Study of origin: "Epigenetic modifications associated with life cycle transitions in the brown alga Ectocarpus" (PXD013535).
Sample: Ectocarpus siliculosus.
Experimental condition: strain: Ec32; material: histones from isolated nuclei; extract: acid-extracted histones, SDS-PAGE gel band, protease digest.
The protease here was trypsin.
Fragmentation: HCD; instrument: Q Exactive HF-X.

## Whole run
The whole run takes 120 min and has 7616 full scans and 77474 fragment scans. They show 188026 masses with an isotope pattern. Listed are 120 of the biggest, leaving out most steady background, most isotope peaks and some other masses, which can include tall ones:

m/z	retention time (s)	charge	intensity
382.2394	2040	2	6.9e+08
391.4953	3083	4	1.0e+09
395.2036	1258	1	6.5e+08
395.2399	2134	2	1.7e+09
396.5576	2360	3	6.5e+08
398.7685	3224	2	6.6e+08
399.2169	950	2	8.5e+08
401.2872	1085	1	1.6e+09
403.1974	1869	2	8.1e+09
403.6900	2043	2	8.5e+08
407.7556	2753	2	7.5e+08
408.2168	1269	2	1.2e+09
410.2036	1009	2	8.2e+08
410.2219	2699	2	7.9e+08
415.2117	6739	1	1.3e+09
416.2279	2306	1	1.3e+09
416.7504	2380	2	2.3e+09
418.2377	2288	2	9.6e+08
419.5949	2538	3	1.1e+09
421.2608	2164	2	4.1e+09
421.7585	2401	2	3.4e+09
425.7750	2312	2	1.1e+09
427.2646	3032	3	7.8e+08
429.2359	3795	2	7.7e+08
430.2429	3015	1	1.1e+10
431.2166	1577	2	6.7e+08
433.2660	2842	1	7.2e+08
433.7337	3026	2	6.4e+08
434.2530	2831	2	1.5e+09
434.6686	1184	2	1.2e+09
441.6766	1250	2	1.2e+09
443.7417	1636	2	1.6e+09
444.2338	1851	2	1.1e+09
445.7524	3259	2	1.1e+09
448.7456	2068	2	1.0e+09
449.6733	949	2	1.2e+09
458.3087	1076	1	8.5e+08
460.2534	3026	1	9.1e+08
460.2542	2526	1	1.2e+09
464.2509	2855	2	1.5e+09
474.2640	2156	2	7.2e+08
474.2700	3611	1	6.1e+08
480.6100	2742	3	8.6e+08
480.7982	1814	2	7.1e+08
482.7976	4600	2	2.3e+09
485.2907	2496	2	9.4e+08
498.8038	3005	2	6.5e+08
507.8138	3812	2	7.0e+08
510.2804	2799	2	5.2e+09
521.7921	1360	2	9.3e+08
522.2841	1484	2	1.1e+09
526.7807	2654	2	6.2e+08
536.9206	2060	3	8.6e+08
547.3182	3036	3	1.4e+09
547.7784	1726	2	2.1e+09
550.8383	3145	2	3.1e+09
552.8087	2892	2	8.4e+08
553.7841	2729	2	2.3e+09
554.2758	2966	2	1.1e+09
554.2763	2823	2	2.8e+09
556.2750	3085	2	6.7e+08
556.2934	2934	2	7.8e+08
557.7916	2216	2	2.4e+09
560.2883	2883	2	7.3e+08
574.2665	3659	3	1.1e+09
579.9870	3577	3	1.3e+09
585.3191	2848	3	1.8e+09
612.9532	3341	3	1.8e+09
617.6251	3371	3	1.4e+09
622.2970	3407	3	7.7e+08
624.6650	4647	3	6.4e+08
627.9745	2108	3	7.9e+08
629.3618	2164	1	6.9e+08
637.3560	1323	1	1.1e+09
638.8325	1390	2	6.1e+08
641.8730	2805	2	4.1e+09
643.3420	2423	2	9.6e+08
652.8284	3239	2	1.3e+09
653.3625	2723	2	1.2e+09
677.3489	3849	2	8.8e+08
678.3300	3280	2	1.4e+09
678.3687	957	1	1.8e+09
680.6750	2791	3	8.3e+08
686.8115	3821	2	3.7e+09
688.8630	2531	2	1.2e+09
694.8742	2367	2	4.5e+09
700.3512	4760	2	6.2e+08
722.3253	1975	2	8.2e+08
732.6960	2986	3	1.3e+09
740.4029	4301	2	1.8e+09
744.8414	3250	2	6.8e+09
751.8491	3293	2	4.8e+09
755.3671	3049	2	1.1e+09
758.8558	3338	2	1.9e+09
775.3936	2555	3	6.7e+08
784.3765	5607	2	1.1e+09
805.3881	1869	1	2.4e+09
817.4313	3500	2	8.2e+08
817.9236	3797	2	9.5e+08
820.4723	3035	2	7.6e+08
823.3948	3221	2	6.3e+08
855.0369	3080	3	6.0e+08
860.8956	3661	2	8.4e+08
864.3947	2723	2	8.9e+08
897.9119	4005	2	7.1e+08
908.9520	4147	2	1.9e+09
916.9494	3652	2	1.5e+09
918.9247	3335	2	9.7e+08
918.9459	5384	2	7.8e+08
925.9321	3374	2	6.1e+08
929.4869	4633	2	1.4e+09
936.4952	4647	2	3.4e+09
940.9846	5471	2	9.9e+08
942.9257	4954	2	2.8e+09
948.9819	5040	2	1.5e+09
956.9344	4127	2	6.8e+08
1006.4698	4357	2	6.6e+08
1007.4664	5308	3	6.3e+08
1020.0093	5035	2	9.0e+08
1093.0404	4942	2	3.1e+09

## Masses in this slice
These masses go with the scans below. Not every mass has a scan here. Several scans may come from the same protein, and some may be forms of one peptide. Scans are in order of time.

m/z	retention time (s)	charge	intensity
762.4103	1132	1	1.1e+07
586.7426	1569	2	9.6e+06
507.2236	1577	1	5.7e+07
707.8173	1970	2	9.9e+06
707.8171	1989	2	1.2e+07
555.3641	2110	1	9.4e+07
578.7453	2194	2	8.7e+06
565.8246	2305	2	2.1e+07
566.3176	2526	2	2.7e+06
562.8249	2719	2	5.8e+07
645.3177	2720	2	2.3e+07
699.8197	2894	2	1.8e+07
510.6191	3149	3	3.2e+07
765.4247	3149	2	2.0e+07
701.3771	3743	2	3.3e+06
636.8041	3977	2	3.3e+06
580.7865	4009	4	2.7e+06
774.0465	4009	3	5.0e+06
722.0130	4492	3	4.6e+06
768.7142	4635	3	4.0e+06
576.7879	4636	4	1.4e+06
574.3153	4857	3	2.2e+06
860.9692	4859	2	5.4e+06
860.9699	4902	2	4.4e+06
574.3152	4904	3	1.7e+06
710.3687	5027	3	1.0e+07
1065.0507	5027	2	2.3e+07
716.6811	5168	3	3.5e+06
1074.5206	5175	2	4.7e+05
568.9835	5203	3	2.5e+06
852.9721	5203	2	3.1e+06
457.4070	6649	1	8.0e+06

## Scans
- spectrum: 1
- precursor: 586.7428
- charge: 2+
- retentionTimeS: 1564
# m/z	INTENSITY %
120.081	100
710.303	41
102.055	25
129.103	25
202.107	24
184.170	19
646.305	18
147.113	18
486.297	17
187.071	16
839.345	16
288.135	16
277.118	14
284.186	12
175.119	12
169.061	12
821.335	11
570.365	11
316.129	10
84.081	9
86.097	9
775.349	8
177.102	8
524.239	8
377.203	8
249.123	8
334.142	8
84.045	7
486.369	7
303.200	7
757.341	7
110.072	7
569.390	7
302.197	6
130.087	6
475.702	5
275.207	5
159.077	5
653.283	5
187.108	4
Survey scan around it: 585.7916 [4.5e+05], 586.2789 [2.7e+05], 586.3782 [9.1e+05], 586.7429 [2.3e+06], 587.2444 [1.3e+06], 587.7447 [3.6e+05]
Likeliest peptide: EGFEGEM[+15.9949]TEK
How sure: almost certain
Other contenders: none close
Fragment annotation: imm. E-H2O = 84.045 | imm. K-NH3 = 84.081 | a1 = 102.055 | imm. F = 120.081 | y1-H2O = 129.103 | y1-NH3 = 130.087 | y1 = 147.113 | a2 = 159.077 | b2-H2O = 169.061 | b2 = 187.071 | int(FE-CO) = 249.123 | int(FE) = 277.118 | b3-H2O = 316.129 | b3 = 334.142 | y3 = 377.203 | y4 = 524.239 | y6-CH4SO = 646.305 | y5 = 653.283 | y6 = 710.303 | y7-CH4SO = 775.349 | y7-H2O = 821.335 | y7 = 839.345

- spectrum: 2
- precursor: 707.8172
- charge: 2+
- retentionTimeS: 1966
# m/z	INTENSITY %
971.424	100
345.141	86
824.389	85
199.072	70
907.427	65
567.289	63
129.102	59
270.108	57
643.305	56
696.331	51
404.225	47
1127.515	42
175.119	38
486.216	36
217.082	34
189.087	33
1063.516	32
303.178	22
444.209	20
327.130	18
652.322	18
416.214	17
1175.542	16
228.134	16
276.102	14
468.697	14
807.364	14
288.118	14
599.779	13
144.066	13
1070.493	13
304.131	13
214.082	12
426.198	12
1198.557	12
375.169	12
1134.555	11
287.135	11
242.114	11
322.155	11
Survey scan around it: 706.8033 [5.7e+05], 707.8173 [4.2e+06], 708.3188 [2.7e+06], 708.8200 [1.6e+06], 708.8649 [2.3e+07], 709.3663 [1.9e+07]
Likeliest peptide: DTAGVM[+15.9949]QEYTQR
How sure: almost certain
Other contenders: none close
Fragment annotation: y1 = 175.119 | a2 = 189.087 | b2-H2O = 199.072 | b2 = 217.082 | int(AGV) = 228.134 | b3-H2O = 270.108 | int(M[+15.9949]Q) = 276.102 | b3 = 288.118 | y2 = 303.178 | int(GVM[+15.9949]) = 304.131 | b4-H2O = 327.130 | b4 = 345.141 | int(VM[+15.9949]Q) = 375.169 | y3 = 404.225 | a5 = 416.214 | b5-H2O = 426.198 | b5 = 444.209 | y7++ = 486.216 | y4 = 567.289 | y10++ = 599.779 | y5 = 696.331 | y6-NH3 = 807.364 | y6 = 824.389 | y7-CH4SO = 907.427 | y7 = 971.424 | y9-CH4SO = 1063.516 | y8 = 1070.493 | y9 = 1127.515 | y10-CH4SO = 1134.555 | y10 = 1198.557

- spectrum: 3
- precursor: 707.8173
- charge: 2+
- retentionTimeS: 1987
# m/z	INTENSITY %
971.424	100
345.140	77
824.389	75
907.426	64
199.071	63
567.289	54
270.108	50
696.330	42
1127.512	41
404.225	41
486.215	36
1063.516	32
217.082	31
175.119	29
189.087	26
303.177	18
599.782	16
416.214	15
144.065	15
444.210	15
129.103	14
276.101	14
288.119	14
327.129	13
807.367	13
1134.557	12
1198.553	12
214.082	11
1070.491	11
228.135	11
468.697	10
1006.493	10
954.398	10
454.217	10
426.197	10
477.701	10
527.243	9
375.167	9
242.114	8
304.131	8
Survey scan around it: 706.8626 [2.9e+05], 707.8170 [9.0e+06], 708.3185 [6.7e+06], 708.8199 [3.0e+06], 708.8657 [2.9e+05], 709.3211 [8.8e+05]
Same precursor as scan 2 and at about the same time. Shared peaks include that scan's y5, y6, y7, y7++, y8, y9, y10 and y10++.
Likeliest peptide: DTAGVM[+15.9949]QEYTQR
How sure: almost certain
Other contenders: none close
Fragment annotation: y1 = 175.119 | a2 = 189.087 | b2-H2O = 199.071 | b2 = 217.082 | int(AGV) = 228.135 | b3-H2O = 270.108 | int(M[+15.9949]Q) = 276.101 | b3 = 288.119 | y2 = 303.177 | int(GVM[+15.9949]) = 304.131 | b4-H2O = 327.129 | b4 = 345.140 | int(VM[+15.9949]Q) = 375.167 | y3 = 404.225 | a5 = 416.214 | b5-H2O = 426.197 | b5 = 444.210 | y7-CH4SO++ = 454.217 | y7-NH3++ = 477.701 | y7++ = 486.215 | b6-CH4SO = 527.243 | y4 = 567.289 | y10++ = 599.782 | y5 = 696.330 | y6-NH3 = 807.367 | y6 = 824.389 | y7-CH4SO = 907.426 | y7-NH3 = 954.398 | y7 = 971.424 | y8-CH4SO = 1006.493 | y9-CH4SO = 1063.516 | y8 = 1070.491 | y9 = 1127.512 | y10-CH4SO = 1134.557 | y10 = 1198.553

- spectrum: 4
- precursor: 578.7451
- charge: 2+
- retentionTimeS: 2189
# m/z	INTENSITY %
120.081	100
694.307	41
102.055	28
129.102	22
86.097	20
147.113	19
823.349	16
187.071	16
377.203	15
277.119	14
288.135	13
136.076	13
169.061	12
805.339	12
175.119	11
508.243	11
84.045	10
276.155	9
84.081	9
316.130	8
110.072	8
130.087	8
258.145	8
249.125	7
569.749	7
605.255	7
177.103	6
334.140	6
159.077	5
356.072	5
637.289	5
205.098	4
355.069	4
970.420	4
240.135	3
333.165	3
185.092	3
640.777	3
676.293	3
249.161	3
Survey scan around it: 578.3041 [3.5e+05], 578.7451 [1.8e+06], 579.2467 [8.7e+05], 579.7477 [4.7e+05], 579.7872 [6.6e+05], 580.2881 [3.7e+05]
Relative to scan 1, the neutral mass is about 16.00 Da lighter. Shared peaks include that scan's b2, b3, y1 and y3. Shifted by that mass: that scan's y4 to 508.243, y5 to 637.289, y6 to 694.307, y7 to 823.349.
Likeliest peptide: EGFEGEMTEK
How sure: almost certain
Other contenders: none close
Fragment annotation: imm. E-H2O = 84.045 | imm. K-NH3 = 84.081 | a1 = 102.055 | imm. F = 120.081 | y1-H2O = 129.102 | y1-NH3 = 130.087 | y1 = 147.113 | a2 = 159.077 | b2-H2O = 169.061 | int(GF-CO) = 177.103 | b2 = 187.071 | int(GF) = 205.098 | int(FE-CO) = 249.125 | y2-H2O = 258.145 | y2 = 276.155 | int(FE) = 277.119 | b3-H2O = 316.130 | b3 = 334.140 | y3 = 377.203 | y4 = 508.243 | y5 = 637.289 | y6-H2O = 676.293 | y6 = 694.307 | y7-H2O = 805.339 | y7 = 823.349 | y8 = 970.420

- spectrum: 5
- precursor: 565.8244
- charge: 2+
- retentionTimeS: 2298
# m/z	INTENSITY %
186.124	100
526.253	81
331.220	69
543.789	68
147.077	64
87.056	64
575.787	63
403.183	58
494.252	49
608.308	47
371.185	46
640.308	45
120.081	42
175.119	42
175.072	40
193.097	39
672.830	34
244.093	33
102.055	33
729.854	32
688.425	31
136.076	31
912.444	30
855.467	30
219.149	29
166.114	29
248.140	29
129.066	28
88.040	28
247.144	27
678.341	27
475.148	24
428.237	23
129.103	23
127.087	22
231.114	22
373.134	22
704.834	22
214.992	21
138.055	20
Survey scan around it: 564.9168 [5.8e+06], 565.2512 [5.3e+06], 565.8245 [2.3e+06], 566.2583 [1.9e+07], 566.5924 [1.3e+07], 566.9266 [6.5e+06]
Likeliest peptide: ATNGVVIVTEK
How sure: about even
Other contenders: none close
Fragment annotation: imm. N = 87.056 | imm. E = 102.055 | y1-H2O = 129.103 | y6 = 688.425

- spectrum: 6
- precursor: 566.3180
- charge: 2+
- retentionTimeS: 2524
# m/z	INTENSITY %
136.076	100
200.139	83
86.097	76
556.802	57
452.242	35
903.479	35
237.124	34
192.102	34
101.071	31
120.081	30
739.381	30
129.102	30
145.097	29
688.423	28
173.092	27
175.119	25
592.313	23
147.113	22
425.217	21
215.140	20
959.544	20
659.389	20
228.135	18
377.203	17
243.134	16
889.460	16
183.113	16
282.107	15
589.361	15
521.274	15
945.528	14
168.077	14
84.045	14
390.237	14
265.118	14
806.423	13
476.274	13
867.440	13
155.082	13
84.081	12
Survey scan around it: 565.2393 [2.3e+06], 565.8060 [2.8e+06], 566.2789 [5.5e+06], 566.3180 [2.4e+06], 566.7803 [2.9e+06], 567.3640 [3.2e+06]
Likeliest peptide: ATN[+0.9840]GVVIVTEK
How sure: highly likely
Other contenders: none close
Fragment annotation: imm. E-H2O = 84.045 | imm. K-NH3 = 84.081 | imm. L/I = 86.097 | y1-H2O = 129.102 | a2 = 145.097 | y1 = 147.113 | b2-H2O = 155.082 | b2 = 173.092 | y3 = 377.203 | y4 = 476.274 | y5 = 589.361 | y6 = 688.423 | y9 = 959.544

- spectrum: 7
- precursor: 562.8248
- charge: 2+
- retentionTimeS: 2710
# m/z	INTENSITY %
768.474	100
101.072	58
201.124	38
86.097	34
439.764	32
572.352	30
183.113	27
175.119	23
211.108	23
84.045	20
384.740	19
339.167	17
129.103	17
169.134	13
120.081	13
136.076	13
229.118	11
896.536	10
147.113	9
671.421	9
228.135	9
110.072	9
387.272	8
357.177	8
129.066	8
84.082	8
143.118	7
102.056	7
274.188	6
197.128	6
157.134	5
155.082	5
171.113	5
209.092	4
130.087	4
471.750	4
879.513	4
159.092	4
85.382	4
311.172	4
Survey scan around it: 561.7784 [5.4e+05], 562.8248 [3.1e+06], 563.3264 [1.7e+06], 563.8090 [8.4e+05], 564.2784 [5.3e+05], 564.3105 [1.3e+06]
Likeliest peptide: EVQPVGQLVR
How sure: almost certain
Other contenders: none close
Fragment annotation: imm. E-H2O = 84.045 | imm. L/I = 86.097 | imm. Q = 101.072 | a1 = 102.056 | int(PV-CO) = 169.134 | y1 = 175.119 | int(PV) = 197.128 | a2 = 201.124 | b2-H2O = 211.108 | int(VQ) = 228.135 | b2 = 229.118 | y2 = 274.188 | b3-H2O = 339.167 | b3 = 357.177 | y7++ = 384.740 | y3 = 387.272 | y5 = 572.352 | y6 = 671.421 | y7 = 768.474 | y8-NH3 = 879.513 | y8 = 896.536

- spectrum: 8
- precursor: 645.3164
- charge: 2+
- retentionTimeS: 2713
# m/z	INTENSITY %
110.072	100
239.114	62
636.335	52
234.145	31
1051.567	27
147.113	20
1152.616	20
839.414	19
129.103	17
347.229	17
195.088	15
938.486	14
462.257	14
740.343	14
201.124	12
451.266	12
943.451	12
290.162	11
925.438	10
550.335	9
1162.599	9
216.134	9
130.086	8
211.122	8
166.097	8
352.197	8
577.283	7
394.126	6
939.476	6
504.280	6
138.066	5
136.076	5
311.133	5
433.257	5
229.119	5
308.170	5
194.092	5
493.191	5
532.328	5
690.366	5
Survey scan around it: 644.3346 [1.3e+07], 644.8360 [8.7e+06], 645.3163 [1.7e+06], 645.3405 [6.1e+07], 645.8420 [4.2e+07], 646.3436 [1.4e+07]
Likeliest peptide: NEREAIETAEK
How sure: more likely than not
Other contenders: none close
Fragment annotation: y1-H2O = 129.103 | y1-NH3 = 130.086 | y1 = 147.113 | y5 = 577.283 | y6 = 690.366 | b8-H2O = 925.438 | b8 = 943.451
Another precursor seems to contribute: HTLVVYDDLSK (2+), giving y2 = 234.145 | b2 = 239.114 | y3 = 347.229 | b3 = 352.197 | b4 = 451.266 | y4 = 462.257 | b5 = 550.335 | y6 = 740.343 | y7 = 839.414 | y8 = 938.486 | y9 = 1051.567 | y10 = 1152.616

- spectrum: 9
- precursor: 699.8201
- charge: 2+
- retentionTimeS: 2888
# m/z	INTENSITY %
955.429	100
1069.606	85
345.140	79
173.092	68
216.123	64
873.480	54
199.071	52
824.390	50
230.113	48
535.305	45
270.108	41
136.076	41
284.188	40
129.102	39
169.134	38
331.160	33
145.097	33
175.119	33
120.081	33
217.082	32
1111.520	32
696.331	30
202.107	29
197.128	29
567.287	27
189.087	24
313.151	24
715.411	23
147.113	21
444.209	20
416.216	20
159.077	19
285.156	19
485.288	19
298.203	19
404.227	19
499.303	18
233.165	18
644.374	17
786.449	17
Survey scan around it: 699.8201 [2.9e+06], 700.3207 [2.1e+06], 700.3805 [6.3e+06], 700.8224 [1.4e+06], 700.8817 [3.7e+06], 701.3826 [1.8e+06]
Compared with scan 2, this peptide measures about 15.99 Da lighter. The peaks in common include that scan's b2, b4, b5, y1, y3, y4, y5 and y6. Shifted by that mass: that scan's y7 to 955.429, y9 to 1111.520.
Likeliest peptide: DTAGVMQEYTQR
How sure: almost certain
Other contenders: none close
Fragment annotation: imm. Y = 136.076 | y1 = 175.119 | a2 = 189.087 | b2-H2O = 199.071 | b2 = 217.082 | b3-H2O = 270.108 | b4 = 345.140 | y3 = 404.227 | a5 = 416.216 | b5 = 444.209 | y4 = 567.287 | y5 = 696.331 | y6 = 824.390 | y7 = 955.429 | y9 = 1111.520
Another precursor seems to contribute: TAGTPVSAAAAAAAAAK (2+), giving y1 = 147.113 | b2 = 173.092 | b3 = 230.113 | b4 = 331.160 | y8 = 644.374 | y9 = 715.411 | y10 = 786.449 | y11 = 873.480 | y13 = 1069.606

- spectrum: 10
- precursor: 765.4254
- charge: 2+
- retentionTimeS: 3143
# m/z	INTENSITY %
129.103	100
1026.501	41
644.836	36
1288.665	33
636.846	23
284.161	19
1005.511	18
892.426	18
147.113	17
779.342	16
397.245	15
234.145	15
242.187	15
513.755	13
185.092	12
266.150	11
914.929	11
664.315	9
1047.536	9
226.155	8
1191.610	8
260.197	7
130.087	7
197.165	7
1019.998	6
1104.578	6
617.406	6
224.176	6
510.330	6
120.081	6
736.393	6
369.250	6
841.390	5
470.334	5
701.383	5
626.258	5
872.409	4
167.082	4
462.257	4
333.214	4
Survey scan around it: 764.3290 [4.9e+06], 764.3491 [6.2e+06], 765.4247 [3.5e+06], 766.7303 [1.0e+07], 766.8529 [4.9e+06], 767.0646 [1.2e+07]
Likeliest peptide: KLPSVLIDSDEVSK
How sure: almost certain
Other contenders: none close
Fragment annotation: y1-H2O = 129.103 | y1-NH3 = 130.087 | y1 = 147.113 | b2-H2O = 224.176 | y2 = 234.145 | b2 = 242.187 | int(PSV-H2O) = 266.150 | int(PSV) = 284.161 | y3 = 333.214 | int(LPSV) = 397.245 | y4 = 462.257 | int(PSVLI) = 510.330 | y12++ = 644.836 | y6 = 664.315 | y13++ = 701.383 | y7 = 779.342 | y8 = 892.426 | y9 = 1005.511 | y10 = 1104.578 | y11 = 1191.610 | y12 = 1288.665

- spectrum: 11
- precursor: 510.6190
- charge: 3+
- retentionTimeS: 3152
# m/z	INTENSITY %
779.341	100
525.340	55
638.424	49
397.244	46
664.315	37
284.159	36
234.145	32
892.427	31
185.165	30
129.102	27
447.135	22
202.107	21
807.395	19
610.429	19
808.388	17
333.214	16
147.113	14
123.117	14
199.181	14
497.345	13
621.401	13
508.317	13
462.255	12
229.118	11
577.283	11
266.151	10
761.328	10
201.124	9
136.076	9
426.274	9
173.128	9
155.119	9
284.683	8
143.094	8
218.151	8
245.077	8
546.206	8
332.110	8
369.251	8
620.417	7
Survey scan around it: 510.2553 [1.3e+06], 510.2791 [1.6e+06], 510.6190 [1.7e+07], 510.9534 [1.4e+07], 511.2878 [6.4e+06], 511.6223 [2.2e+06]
The same neutral mass as scan 10, at another charge and at about the same time. The peaks in common include scan 10's y1, y2, y3, y4, y6, y7 and y8.
Likeliest peptide: KLPSVLIDSDEVSK
How sure: almost certain
Other contenders: none close
Fragment annotation: y1-H2O = 129.102 | y1 = 147.113 | int(ID-CO) = 201.124 | int(ID) = 229.118 | y2 = 234.145 | int(DE) = 245.077 | int(PSV-H2O) = 266.151 | int(PSV) = 284.159 | int(SDE) = 332.110 | y3 = 333.214 | int(LPSV) = 397.244 | b4 = 426.274 | int(DSDE) = 447.135 | y4 = 462.255 | a5 = 497.345 | b5-NH3 = 508.317 | b5 = 525.340 | y5 = 577.283 | a6 = 610.429 | b6-H2O = 620.417 | b6-NH3 = 621.401 | b6 = 638.424 | y6 = 664.315 | y7-H2O = 761.328 | y7 = 779.341 | y8 = 892.427

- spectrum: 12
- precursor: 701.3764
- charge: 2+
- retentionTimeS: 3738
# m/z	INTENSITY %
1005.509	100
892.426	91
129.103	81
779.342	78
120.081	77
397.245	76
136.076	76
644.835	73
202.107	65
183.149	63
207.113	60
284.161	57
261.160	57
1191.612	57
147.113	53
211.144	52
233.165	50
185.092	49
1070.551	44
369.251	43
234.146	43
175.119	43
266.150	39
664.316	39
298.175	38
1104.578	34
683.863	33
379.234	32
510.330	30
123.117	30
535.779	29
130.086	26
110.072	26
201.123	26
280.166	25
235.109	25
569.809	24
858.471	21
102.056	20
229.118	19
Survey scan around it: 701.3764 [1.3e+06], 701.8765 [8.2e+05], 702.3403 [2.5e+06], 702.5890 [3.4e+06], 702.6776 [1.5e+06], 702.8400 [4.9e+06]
Compared with scan 11, this peptide measures about 128.10 Da lighter. The peaks in common include that scan's y1, y2, y6, y7 and y8. Moved by the same mass: that scan's b4 to 298.175 (b3 here), b5 to 397.245 (b4 here), b6 to 510.330 (b5 here).
Likeliest peptide: LPSVLIDSDEVSK
How sure: almost certain
Other contenders: none close
Fragment annotation: imm. E = 102.056 | y1-H2O = 129.103 | y1-NH3 = 130.086 | y1 = 147.113 | a2 = 183.149 | int(PS) = 185.092 | int(ID-CO) = 201.123 | b2 = 211.144 | int(ID) = 229.118 | y2 = 234.146 | int(PSV-H2O) = 266.150 | b3-H2O = 280.166 | int(PSV) = 284.161 | b3 = 298.175 | a4 = 369.251 | b4-H2O = 379.234 | b4 = 397.245 | b5 = 510.330 | y12++ = 644.835 | y6 = 664.316 | y7 = 779.342 | y8 = 892.426 | y9 = 1005.509 | y10 = 1104.578 | y11 = 1191.612

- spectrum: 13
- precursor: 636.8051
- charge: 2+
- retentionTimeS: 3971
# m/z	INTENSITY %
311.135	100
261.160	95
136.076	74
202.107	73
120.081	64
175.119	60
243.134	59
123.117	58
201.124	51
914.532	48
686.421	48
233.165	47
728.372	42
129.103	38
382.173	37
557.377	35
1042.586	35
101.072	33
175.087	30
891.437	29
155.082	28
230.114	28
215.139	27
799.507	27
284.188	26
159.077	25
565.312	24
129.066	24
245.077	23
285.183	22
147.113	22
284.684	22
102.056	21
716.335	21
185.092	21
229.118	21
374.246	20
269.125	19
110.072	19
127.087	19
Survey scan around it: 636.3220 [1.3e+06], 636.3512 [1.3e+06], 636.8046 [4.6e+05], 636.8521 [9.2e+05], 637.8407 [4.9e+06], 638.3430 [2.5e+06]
Likeliest peptide: [-17.0265]-QAQAYYNIYR
How sure: almost certain
Other contenders: none close
Fragment annotation: imm. Q = 101.072 | imm. Y = 136.076 | a2 = 155.082 | y1 = 175.119 | b3 = 311.135 | b4 = 382.173 | y4 = 565.312 | y5 = 728.372 | y6 = 891.437
Another precursor seems to contribute: GATGADLEALVVR (2+), giving b2 = 129.066 | b3 = 230.114 | y5 = 557.377 | y6 = 686.421 | y7 = 799.507 | y8 = 914.532 | y10 = 1042.586

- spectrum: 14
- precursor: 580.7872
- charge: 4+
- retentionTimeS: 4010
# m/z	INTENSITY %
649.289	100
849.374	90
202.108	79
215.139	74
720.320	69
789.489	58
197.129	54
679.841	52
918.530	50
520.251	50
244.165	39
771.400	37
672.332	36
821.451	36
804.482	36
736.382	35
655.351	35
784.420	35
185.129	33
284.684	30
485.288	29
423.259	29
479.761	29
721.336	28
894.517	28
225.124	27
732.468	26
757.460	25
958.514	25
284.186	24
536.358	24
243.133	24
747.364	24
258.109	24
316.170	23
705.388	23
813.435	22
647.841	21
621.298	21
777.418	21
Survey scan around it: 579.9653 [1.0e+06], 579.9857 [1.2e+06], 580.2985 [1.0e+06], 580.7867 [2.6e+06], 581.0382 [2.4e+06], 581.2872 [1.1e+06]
Likeliest peptide: RFSEEAELDDAVHTALLTM[+15.9949]R
How sure: highly likely
Other contenders: none close
Fragment annotation: y8++ = 479.761 | b4 = 520.251 | a5 = 621.298 | y12-CH4SO++ = 647.841 | b5 = 649.289 | y12++ = 679.841 | y13++ = 736.382 | y7-CH4SO = 757.460 | y7 = 821.451 | b7 = 849.374 | y8-CH4SO = 894.517 | y8 = 958.514
Another precursor seems to contribute: ELEGPVLYLK (2+), giving b2 = 243.133 | y3 = 423.259 | y6 = 732.468 | y7 = 789.489 | y8 = 918.530

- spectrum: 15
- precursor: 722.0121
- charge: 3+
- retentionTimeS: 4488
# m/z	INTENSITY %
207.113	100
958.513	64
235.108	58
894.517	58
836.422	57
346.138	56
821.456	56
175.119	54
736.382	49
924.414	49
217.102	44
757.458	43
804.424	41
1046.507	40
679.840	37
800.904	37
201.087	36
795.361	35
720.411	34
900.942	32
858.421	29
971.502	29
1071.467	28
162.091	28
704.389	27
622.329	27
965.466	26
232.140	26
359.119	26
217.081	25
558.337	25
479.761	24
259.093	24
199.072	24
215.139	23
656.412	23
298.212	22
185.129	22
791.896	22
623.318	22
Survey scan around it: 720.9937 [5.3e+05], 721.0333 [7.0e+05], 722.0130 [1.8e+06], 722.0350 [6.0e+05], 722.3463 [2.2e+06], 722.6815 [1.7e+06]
Against scan 14, the neutral mass is about 156.11 Da lighter. Shared peaks include scan 14's y7, y8, y8++, y12++ and y13++.
Likeliest peptide: FSEEAELDDAVHTALLTM[+15.9949]R
How sure: almost certain
Other contenders: none close
Fragment annotation: y1 = 175.119 | int(AL) = 185.129 | int(SE-H2O) = 199.072 | int(EA) = 201.087 | a2 = 207.113 | int(LT) = 215.139 | int(SE) = 217.081 | b2 = 235.108 | int(EE) = 259.093 | int(ALL) = 298.212 | b3-H2O = 346.138 | y8++ = 479.761 | y11++ = 622.329 | y6-CH4SO = 656.412 | y12++ = 679.840 | y6 = 720.411 | y13++ = 736.382 | y7-CH4SO = 757.458 | y14-H2O++ = 791.896 | y14++ = 800.904 | y7-NH3 = 804.424 | y7 = 821.456 | y15++ = 836.422 | y8-CH4SO = 894.517 | y16++ = 900.942 | y8 = 958.513 | y17++ = 965.466

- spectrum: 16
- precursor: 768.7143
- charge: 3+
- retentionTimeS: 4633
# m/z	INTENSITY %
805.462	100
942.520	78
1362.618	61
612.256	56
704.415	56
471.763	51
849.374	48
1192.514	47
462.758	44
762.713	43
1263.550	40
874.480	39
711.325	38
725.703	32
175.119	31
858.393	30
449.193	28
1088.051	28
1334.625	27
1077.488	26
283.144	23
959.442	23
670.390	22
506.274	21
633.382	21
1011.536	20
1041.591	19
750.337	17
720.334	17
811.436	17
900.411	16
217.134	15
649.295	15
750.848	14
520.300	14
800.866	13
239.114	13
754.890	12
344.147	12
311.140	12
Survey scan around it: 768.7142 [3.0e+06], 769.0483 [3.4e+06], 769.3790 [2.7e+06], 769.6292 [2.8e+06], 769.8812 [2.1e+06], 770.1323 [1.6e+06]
Compared with scan 14, this peptide measures about 16.00 Da lighter. Recurring here: scan 14's b5 and b7. Moved by the same mass, divided by the ion's charge: scan 14's y7 to 805.462, y8 to 942.520, y8++ to 471.763.
Likeliest peptide: RFSEEAELDDAVHTALLTMR
How sure: almost certain
Other contenders: none close
Fragment annotation: y1 = 175.119 | int(HT) = 239.114 | int(LDD) = 344.147 | y8-H2O++ = 462.758 | y8++ = 471.763 | y5 = 633.382 | b5 = 649.295 | y6 = 704.415 | b6 = 720.334 | b13++ = 750.337 | parent-H2O+++ = 762.713 | b14++ = 800.866 | y7 = 805.462 | b7 = 849.374 | y8 = 942.520 | y9 = 1041.591 | b9 = 1077.488 | b10 = 1192.514 | b11 = 1263.550 | a12 = 1334.625 | b12 = 1362.618
Another precursor seems to contribute: PGPFSVAEDPGDFHIFNVHHGFPEGLVR (4+), giving y6 = 670.390 | y8 = 874.480 | b9 = 900.411 | y9 = 1011.536

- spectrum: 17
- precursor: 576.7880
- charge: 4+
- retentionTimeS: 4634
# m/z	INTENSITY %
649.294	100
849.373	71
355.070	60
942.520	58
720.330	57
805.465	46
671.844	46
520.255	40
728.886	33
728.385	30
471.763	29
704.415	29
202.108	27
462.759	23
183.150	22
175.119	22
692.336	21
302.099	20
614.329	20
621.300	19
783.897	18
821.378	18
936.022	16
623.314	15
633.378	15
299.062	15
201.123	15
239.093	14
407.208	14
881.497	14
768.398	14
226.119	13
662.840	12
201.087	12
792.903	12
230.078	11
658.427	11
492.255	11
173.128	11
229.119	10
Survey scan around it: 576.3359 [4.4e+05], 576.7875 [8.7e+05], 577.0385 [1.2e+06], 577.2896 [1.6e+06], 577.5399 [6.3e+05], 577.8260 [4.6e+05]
Same neutral mass as scan 16, in a different charge state and at about the same time. Shared peaks include scan 16's b6, b7, y1, y5, y6, y7, y8 and y8++.
Likeliest peptide: RFSEEAELDDAVHTALLTMR
How sure: almost certain
Other contenders: none close
Fragment annotation: y1 = 175.119 | int(EA) = 201.087 | int(LD-CO) = 201.123 | int(LD) = 229.119 | int(DDA) = 302.099 | y3 = 407.208 | y8-H2O++ = 462.759 | y8++ = 471.763 | a4 = 492.255 | b4 = 520.255 | y11++ = 614.329 | a5 = 621.300 | y5 = 633.378 | b5 = 649.294 | y12-H2O++ = 662.840 | y12++ = 671.844 | a6 = 692.336 | y6 = 704.415 | b6 = 720.330 | y13++ = 728.385 | y13++ iso1 = 728.886 | y14-H2O++ = 783.897 | y14++ = 792.903 | y7 = 805.465 | a7 = 821.378 | b7 = 849.373 | y8 = 942.520

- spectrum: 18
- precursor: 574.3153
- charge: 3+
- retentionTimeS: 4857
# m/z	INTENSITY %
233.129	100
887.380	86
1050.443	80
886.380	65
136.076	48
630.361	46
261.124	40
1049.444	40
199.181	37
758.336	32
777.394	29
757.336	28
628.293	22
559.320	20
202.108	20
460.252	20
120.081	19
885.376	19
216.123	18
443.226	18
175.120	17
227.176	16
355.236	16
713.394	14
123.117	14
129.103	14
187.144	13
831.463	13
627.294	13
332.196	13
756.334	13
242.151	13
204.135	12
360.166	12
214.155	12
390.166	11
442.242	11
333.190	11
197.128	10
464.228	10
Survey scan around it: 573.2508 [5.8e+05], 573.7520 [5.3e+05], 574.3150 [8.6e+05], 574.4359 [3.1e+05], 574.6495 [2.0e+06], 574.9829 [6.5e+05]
Likeliest peptide: LLQIEYALM[+15.9949]AVQQGK
How sure: almost certain
Other contenders: none close
Fragment annotation: y1-H2O = 129.103 | imm. Y = 136.076 | a2 = 199.181 | y2 = 204.135 | b2 = 227.176 | y3 = 332.196 | b3 = 355.236 | y4-H2O = 442.242 | y4-NH3 = 443.226 | y4 = 460.252 | y5 = 559.320 | y6 = 630.361 | y7-CH4SO = 713.394 | y7 = 777.394 | b7 = 831.463

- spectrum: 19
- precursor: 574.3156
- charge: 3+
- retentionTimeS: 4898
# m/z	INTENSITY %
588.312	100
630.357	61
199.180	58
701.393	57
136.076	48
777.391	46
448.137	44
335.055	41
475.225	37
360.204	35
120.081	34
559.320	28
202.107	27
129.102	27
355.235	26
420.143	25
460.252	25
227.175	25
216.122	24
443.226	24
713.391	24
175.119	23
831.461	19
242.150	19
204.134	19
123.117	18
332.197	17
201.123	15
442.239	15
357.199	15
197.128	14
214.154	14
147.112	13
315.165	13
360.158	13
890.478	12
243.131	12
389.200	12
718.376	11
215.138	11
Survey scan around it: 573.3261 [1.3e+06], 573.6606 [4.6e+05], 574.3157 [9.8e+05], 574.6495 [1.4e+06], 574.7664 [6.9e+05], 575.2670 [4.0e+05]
The same precursor as scan 18. The peaks in common include that scan's b3, b7, y2, y3, y4, y5, y6 and y7.
Likeliest peptide: LLQIEYALM[+15.9949]AVQQGK
How sure: almost certain
Other contenders: none close
Fragment annotation: y1-H2O = 129.102 | imm. Y = 136.076 | y1 = 147.112 | a2 = 199.180 | y2 = 204.134 | int(LQ-CO) = 214.154 | b2 = 227.175 | int(LQ) = 242.150 | y3-NH3 = 315.165 | y3 = 332.197 | b3 = 355.235 | y7-CH4SO++ = 357.199 | y7++ = 389.200 | y4-H2O = 442.239 | y4-NH3 = 443.226 | y4 = 460.252 | y5 = 559.320 | y6 = 630.357 | y7-CH4SO = 713.391 | y7 = 777.391 | b7 = 831.461 | y8 = 890.478

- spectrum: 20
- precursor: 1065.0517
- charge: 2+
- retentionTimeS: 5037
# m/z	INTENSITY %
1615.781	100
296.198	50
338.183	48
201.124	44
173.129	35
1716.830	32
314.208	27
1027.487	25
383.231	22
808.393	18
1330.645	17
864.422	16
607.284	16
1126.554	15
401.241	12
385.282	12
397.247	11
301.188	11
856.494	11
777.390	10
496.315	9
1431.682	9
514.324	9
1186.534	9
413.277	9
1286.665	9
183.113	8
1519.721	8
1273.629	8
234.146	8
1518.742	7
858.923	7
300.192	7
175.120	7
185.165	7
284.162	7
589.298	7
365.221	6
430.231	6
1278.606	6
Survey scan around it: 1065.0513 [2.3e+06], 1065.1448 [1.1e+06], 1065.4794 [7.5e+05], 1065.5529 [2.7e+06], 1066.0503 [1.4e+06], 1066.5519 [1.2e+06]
Likeliest peptide: ISLVTPSTGFVYSGLGPDYR
How sure: almost certain
Other contenders: none close
Fragment annotation: a2 = 173.129 | y1 = 175.120 | b2-H2O = 183.113 | b2 = 201.124 | b3-H2O = 296.198 | int(SLV) = 300.192 | b3 = 314.208 | y2 = 338.183 | a4 = 385.282 | int(SLVT) = 401.241 | b4 = 413.277 | b5-H2O = 496.315 | b5 = 514.324 | int(PSTGFV) = 589.298 | y5 = 607.284 | y7 = 777.390 | y15++ = 808.393 | y16++ = 858.923 | y8 = 864.422 | y9 = 1027.487 | y10 = 1126.554 | y11 = 1273.629 | y12 = 1330.645 | y13 = 1431.682 | y15 = 1615.781 | y16 = 1716.830

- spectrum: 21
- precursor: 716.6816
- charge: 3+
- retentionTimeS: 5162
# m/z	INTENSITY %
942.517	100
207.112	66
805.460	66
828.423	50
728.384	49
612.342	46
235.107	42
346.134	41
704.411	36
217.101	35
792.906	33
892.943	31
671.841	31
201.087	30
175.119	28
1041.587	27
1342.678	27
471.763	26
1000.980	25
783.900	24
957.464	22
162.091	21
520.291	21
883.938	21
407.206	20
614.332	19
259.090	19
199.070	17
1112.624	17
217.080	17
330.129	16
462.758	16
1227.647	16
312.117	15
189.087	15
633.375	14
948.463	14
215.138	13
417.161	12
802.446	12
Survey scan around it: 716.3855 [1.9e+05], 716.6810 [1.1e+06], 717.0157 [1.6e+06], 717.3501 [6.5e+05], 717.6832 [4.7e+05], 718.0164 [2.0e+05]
Compared with scan 15, the neutral mass is about 15.99 Da lighter. Recurring here: scan 15's b2 and y1. Moved by the same mass, divided by the ion's charge: that scan's y6 to 704.411, y7 to 805.460, y8 to 942.517, y8++ to 471.763, y11++ to 614.332.
Likeliest peptide: FSEEAELDDAVHTALLTMR
How sure: almost certain
Other contenders: none close
Fragment annotation: y1 = 175.119 | int(SE-CO) = 189.087 | int(SE-H2O) = 199.070 | int(EA) = 201.087 | a2 = 207.112 | int(LT) = 215.138 | int(SE) = 217.080 | b2 = 235.107 | int(EE) = 259.090 | int(EEA-H2O) = 312.117 | int(EEA) = 330.129 | y3 = 407.206 | int(SEEA) = 417.161 | y8-H2O++ = 462.758 | y8++ = 471.763 | y4 = 520.291 | y11++ = 614.332 | y5 = 633.375 | y12++ = 671.841 | y6 = 704.411 | y13++ = 728.384 | y14-H2O++ = 783.900 | y14++ = 792.906 | y7 = 805.460 | y15++ = 828.423 | y16-H2O++ = 883.938 | y16++ = 892.943 | y8 = 942.517 | y17-H2O++ = 948.463 | y17++ = 957.464 | y18++ = 1000.980 | y9 = 1041.587 | y10 = 1112.624 | y11 = 1227.647 | y12 = 1342.678

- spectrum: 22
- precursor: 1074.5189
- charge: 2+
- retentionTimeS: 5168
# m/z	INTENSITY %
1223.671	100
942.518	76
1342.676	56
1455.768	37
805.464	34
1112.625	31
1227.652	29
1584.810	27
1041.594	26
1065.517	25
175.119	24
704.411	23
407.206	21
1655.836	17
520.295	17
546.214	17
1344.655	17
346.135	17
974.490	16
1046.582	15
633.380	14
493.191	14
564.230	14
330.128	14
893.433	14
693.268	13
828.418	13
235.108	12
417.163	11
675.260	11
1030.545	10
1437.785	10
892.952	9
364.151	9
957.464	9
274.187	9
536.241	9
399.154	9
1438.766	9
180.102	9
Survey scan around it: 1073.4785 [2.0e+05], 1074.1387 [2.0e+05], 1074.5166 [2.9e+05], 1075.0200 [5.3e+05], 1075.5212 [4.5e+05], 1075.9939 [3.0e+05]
The same neutral mass as scan 21, at another charge and at about the same time. Recurring here: scan 21's y8, y9, y10, y11, y12, y15++, y16++ and y17++.
Likeliest peptide: FSEEAELDDAVHTALLTMR
How sure: almost certain
Other contenders: none close
Fragment annotation: y1 = 175.119 | b2 = 235.108 | int(EEA) = 330.128 | b3-H2O = 346.135 | b3 = 364.151 | y3 = 407.206 | int(SEEA) = 417.163 | b4 = 493.191 | y4 = 520.295 | b5-H2O = 546.214 | b5 = 564.230 | y5 = 633.380 | b6-H2O = 675.260 | b6 = 693.268 | y6 = 704.411 | y7 = 805.464 | y15++ = 828.418 | y16++ = 892.952 | y8 = 942.518 | y17++ = 957.464 | y9 = 1041.594 | parent-H2O++ = 1065.517 | y10 = 1112.625 | y11 = 1227.652 | y12 = 1342.676 | y13 = 1455.768 | y14 = 1584.810 | y15 = 1655.836

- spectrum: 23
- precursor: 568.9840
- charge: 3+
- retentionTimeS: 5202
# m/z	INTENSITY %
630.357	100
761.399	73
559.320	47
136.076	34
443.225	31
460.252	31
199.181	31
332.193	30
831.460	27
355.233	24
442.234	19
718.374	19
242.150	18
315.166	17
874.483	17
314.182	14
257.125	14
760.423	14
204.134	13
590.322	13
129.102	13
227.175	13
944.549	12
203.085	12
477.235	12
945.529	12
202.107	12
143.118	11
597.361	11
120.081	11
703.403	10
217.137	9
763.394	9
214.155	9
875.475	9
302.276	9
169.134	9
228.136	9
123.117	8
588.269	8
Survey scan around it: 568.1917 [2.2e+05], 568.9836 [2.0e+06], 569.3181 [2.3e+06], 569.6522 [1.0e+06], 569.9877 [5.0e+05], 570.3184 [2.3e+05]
Compared with scan 18, this peptide measures about 15.99 Da lighter. Shared peaks include that scan's b2, b3, b7, y2, y3, y4, y5 and y6. Shifted by that mass: scan 18's y7 to 761.399.
Likeliest peptide: LLQIEYALMAVQQGK
How sure: almost certain
Other contenders: none close
Fragment annotation: y1-H2O = 129.102 | imm. Y = 136.076 | a2 = 199.181 | int(MA) = 203.085 | y2 = 204.134 | int(LQ-CO) = 214.155 | b2 = 227.175 | int(VQ) = 228.136 | int(LQ) = 242.150 | int(QQ) = 257.125 | y3-H2O = 314.182 | y3-NH3 = 315.166 | y3 = 332.193 | b3 = 355.233 | y4-NH3 = 443.225 | y4 = 460.252 | int(IEYA) = 477.235 | y5 = 559.320 | b5 = 597.361 | y6 = 630.357 | b6 = 760.423 | y7 = 761.399 | b7 = 831.460 | y8 = 874.483 | b8 = 944.549

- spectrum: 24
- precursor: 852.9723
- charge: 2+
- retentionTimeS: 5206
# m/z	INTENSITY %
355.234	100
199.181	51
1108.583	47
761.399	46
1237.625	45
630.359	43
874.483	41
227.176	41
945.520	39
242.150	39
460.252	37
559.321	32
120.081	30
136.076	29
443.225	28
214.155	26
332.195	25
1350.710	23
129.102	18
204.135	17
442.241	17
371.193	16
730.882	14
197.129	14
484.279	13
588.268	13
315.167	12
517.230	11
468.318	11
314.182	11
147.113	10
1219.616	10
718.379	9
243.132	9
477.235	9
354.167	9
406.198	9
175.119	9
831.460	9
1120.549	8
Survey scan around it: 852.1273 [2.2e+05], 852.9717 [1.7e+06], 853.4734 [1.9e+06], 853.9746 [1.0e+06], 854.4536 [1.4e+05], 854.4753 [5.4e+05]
Same neutral mass as scan 23, at another charge and at about the same time. Shared peaks include that scan's b7, y2, y3, y4, y5, y6, y7 and y8.
Likeliest peptide: LLQIEYALMAVQQGK
How sure: almost certain
Other contenders: none close
Fragment annotation: y1-H2O = 129.102 | imm. Y = 136.076 | y1 = 147.113 | a2 = 199.181 | y2 = 204.135 | int(LQ-CO) = 214.155 | b2 = 227.176 | int(LQ) = 242.150 | int(IE) = 243.132 | y3-H2O = 314.182 | y3-NH3 = 315.167 | y3 = 332.195 | b3 = 355.234 | int(QIE) = 371.193 | int(IEY) = 406.198 | y4-H2O = 442.241 | y4-NH3 = 443.225 | y4 = 460.252 | b4 = 468.318 | int(IEYA) = 477.235 | int(LQIE) = 484.279 | y5 = 559.321 | y6 = 630.359 | y13-H2O++ = 730.882 | y7 = 761.399 | b7 = 831.460 | y8 = 874.483 | y9 = 945.520 | y10 = 1108.583 | y11-H2O = 1219.616 | y11 = 1237.625 | y12 = 1350.710

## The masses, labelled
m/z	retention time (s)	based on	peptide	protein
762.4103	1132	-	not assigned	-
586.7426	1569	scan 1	EGFEGEM[+15.9949]TEK	Proteasome alpha-type subunits domain-containing protein (D7FZD1)
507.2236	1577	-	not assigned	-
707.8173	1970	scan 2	DTAGVM[+15.9949]QEYTQR	Proteasome alpha-type subunits domain-containing protein (D7FZD1)
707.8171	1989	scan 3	DTAGVM[+15.9949]QEYTQR	Proteasome alpha-type subunits domain-containing protein (D7FZD1)
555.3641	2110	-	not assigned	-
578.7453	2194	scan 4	EGFEGEMTEK	Proteasome alpha-type subunits domain-containing protein (D7FZD1)
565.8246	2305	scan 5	ATNGVVIVTEK (uncertain)	Proteasome alpha-type subunits domain-containing protein (D7FZD1), if the peptide is right
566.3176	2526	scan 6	ATN[+0.9840]GVVIVTEK	Proteasome alpha-type subunits domain-containing protein (D7FZD1)
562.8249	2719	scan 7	EVQPVGQLVR	Proteasome alpha-type subunits domain-containing protein (D7FZD1)
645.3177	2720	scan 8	NEREAIETAEK (uncertain)	-
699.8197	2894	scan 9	DTAGVMQEYTQR	Proteasome alpha-type subunits domain-containing protein (D7FZD1)
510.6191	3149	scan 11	KLPSVLIDSDEVSK	Proteasome alpha-type subunits domain-containing protein (D7FZD1)
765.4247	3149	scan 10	KLPSVLIDSDEVSK	Proteasome alpha-type subunits domain-containing protein (D7FZD1)
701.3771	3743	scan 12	LPSVLIDSDEVSK	Proteasome alpha-type subunits domain-containing protein (D7FZD1)
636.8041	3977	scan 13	[-17.0265]-QAQAYYNIYR	Proteasome alpha-type subunits domain-containing protein (D7FZD1)
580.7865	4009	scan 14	RFSEEAELDDAVHTALLTM[+15.9949]R	Proteasome alpha-type subunits domain-containing protein (D7FZD1)
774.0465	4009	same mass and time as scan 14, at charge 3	RFSEEAELDDAVHTALLTM[+15.9949]R	Proteasome alpha-type subunits domain-containing protein (D7FZD1)
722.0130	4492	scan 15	FSEEAELDDAVHTALLTM[+15.9949]R	Proteasome alpha-type subunits domain-containing protein (D7FZD1)
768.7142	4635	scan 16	RFSEEAELDDAVHTALLTMR	Proteasome alpha-type subunits domain-containing protein (D7FZD1)
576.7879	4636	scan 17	RFSEEAELDDAVHTALLTMR	Proteasome alpha-type subunits domain-containing protein (D7FZD1)
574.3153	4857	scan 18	LLQIEYALM[+15.9949]AVQQGK	Proteasome alpha-type subunits domain-containing protein (D7FZD1)
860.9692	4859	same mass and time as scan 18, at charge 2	LLQIEYALM[+15.9949]AVQQGK	Proteasome alpha-type subunits domain-containing protein (D7FZD1)
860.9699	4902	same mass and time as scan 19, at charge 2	LLQIEYALM[+15.9949]AVQQGK	Proteasome alpha-type subunits domain-containing protein (D7FZD1)
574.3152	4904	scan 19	LLQIEYALM[+15.9949]AVQQGK	Proteasome alpha-type subunits domain-containing protein (D7FZD1)
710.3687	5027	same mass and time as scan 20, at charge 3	ISLVTPSTGFVYSGLGPDYR	Proteasome alpha-type subunits domain-containing protein (D7FZD1)
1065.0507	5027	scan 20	ISLVTPSTGFVYSGLGPDYR	Proteasome alpha-type subunits domain-containing protein (D7FZD1)
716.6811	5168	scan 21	FSEEAELDDAVHTALLTMR	Proteasome alpha-type subunits domain-containing protein (D7FZD1)
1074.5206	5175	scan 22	FSEEAELDDAVHTALLTMR	Proteasome alpha-type subunits domain-containing protein (D7FZD1)
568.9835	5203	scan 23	LLQIEYALMAVQQGK	Proteasome alpha-type subunits domain-containing protein (D7FZD1)
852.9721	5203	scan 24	LLQIEYALMAVQQGK	Proteasome alpha-type subunits domain-containing protein (D7FZD1)
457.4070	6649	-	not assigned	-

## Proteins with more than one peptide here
- Scans 1, 2, 3, 4, 6, 7, 9, 10, 11, 12, 13, 14, 15, 16, 17, 18, 19, 20, 21, 22, 23 and 24: 11 peptides of Proteasome alpha-type subunits domain-containing protein (Esi_0363_0007, D7FZD1). These scans cover residues 19-33, 40-84, 93-124 and 177-206 of its 229 residues. Scan 5 may belong here too.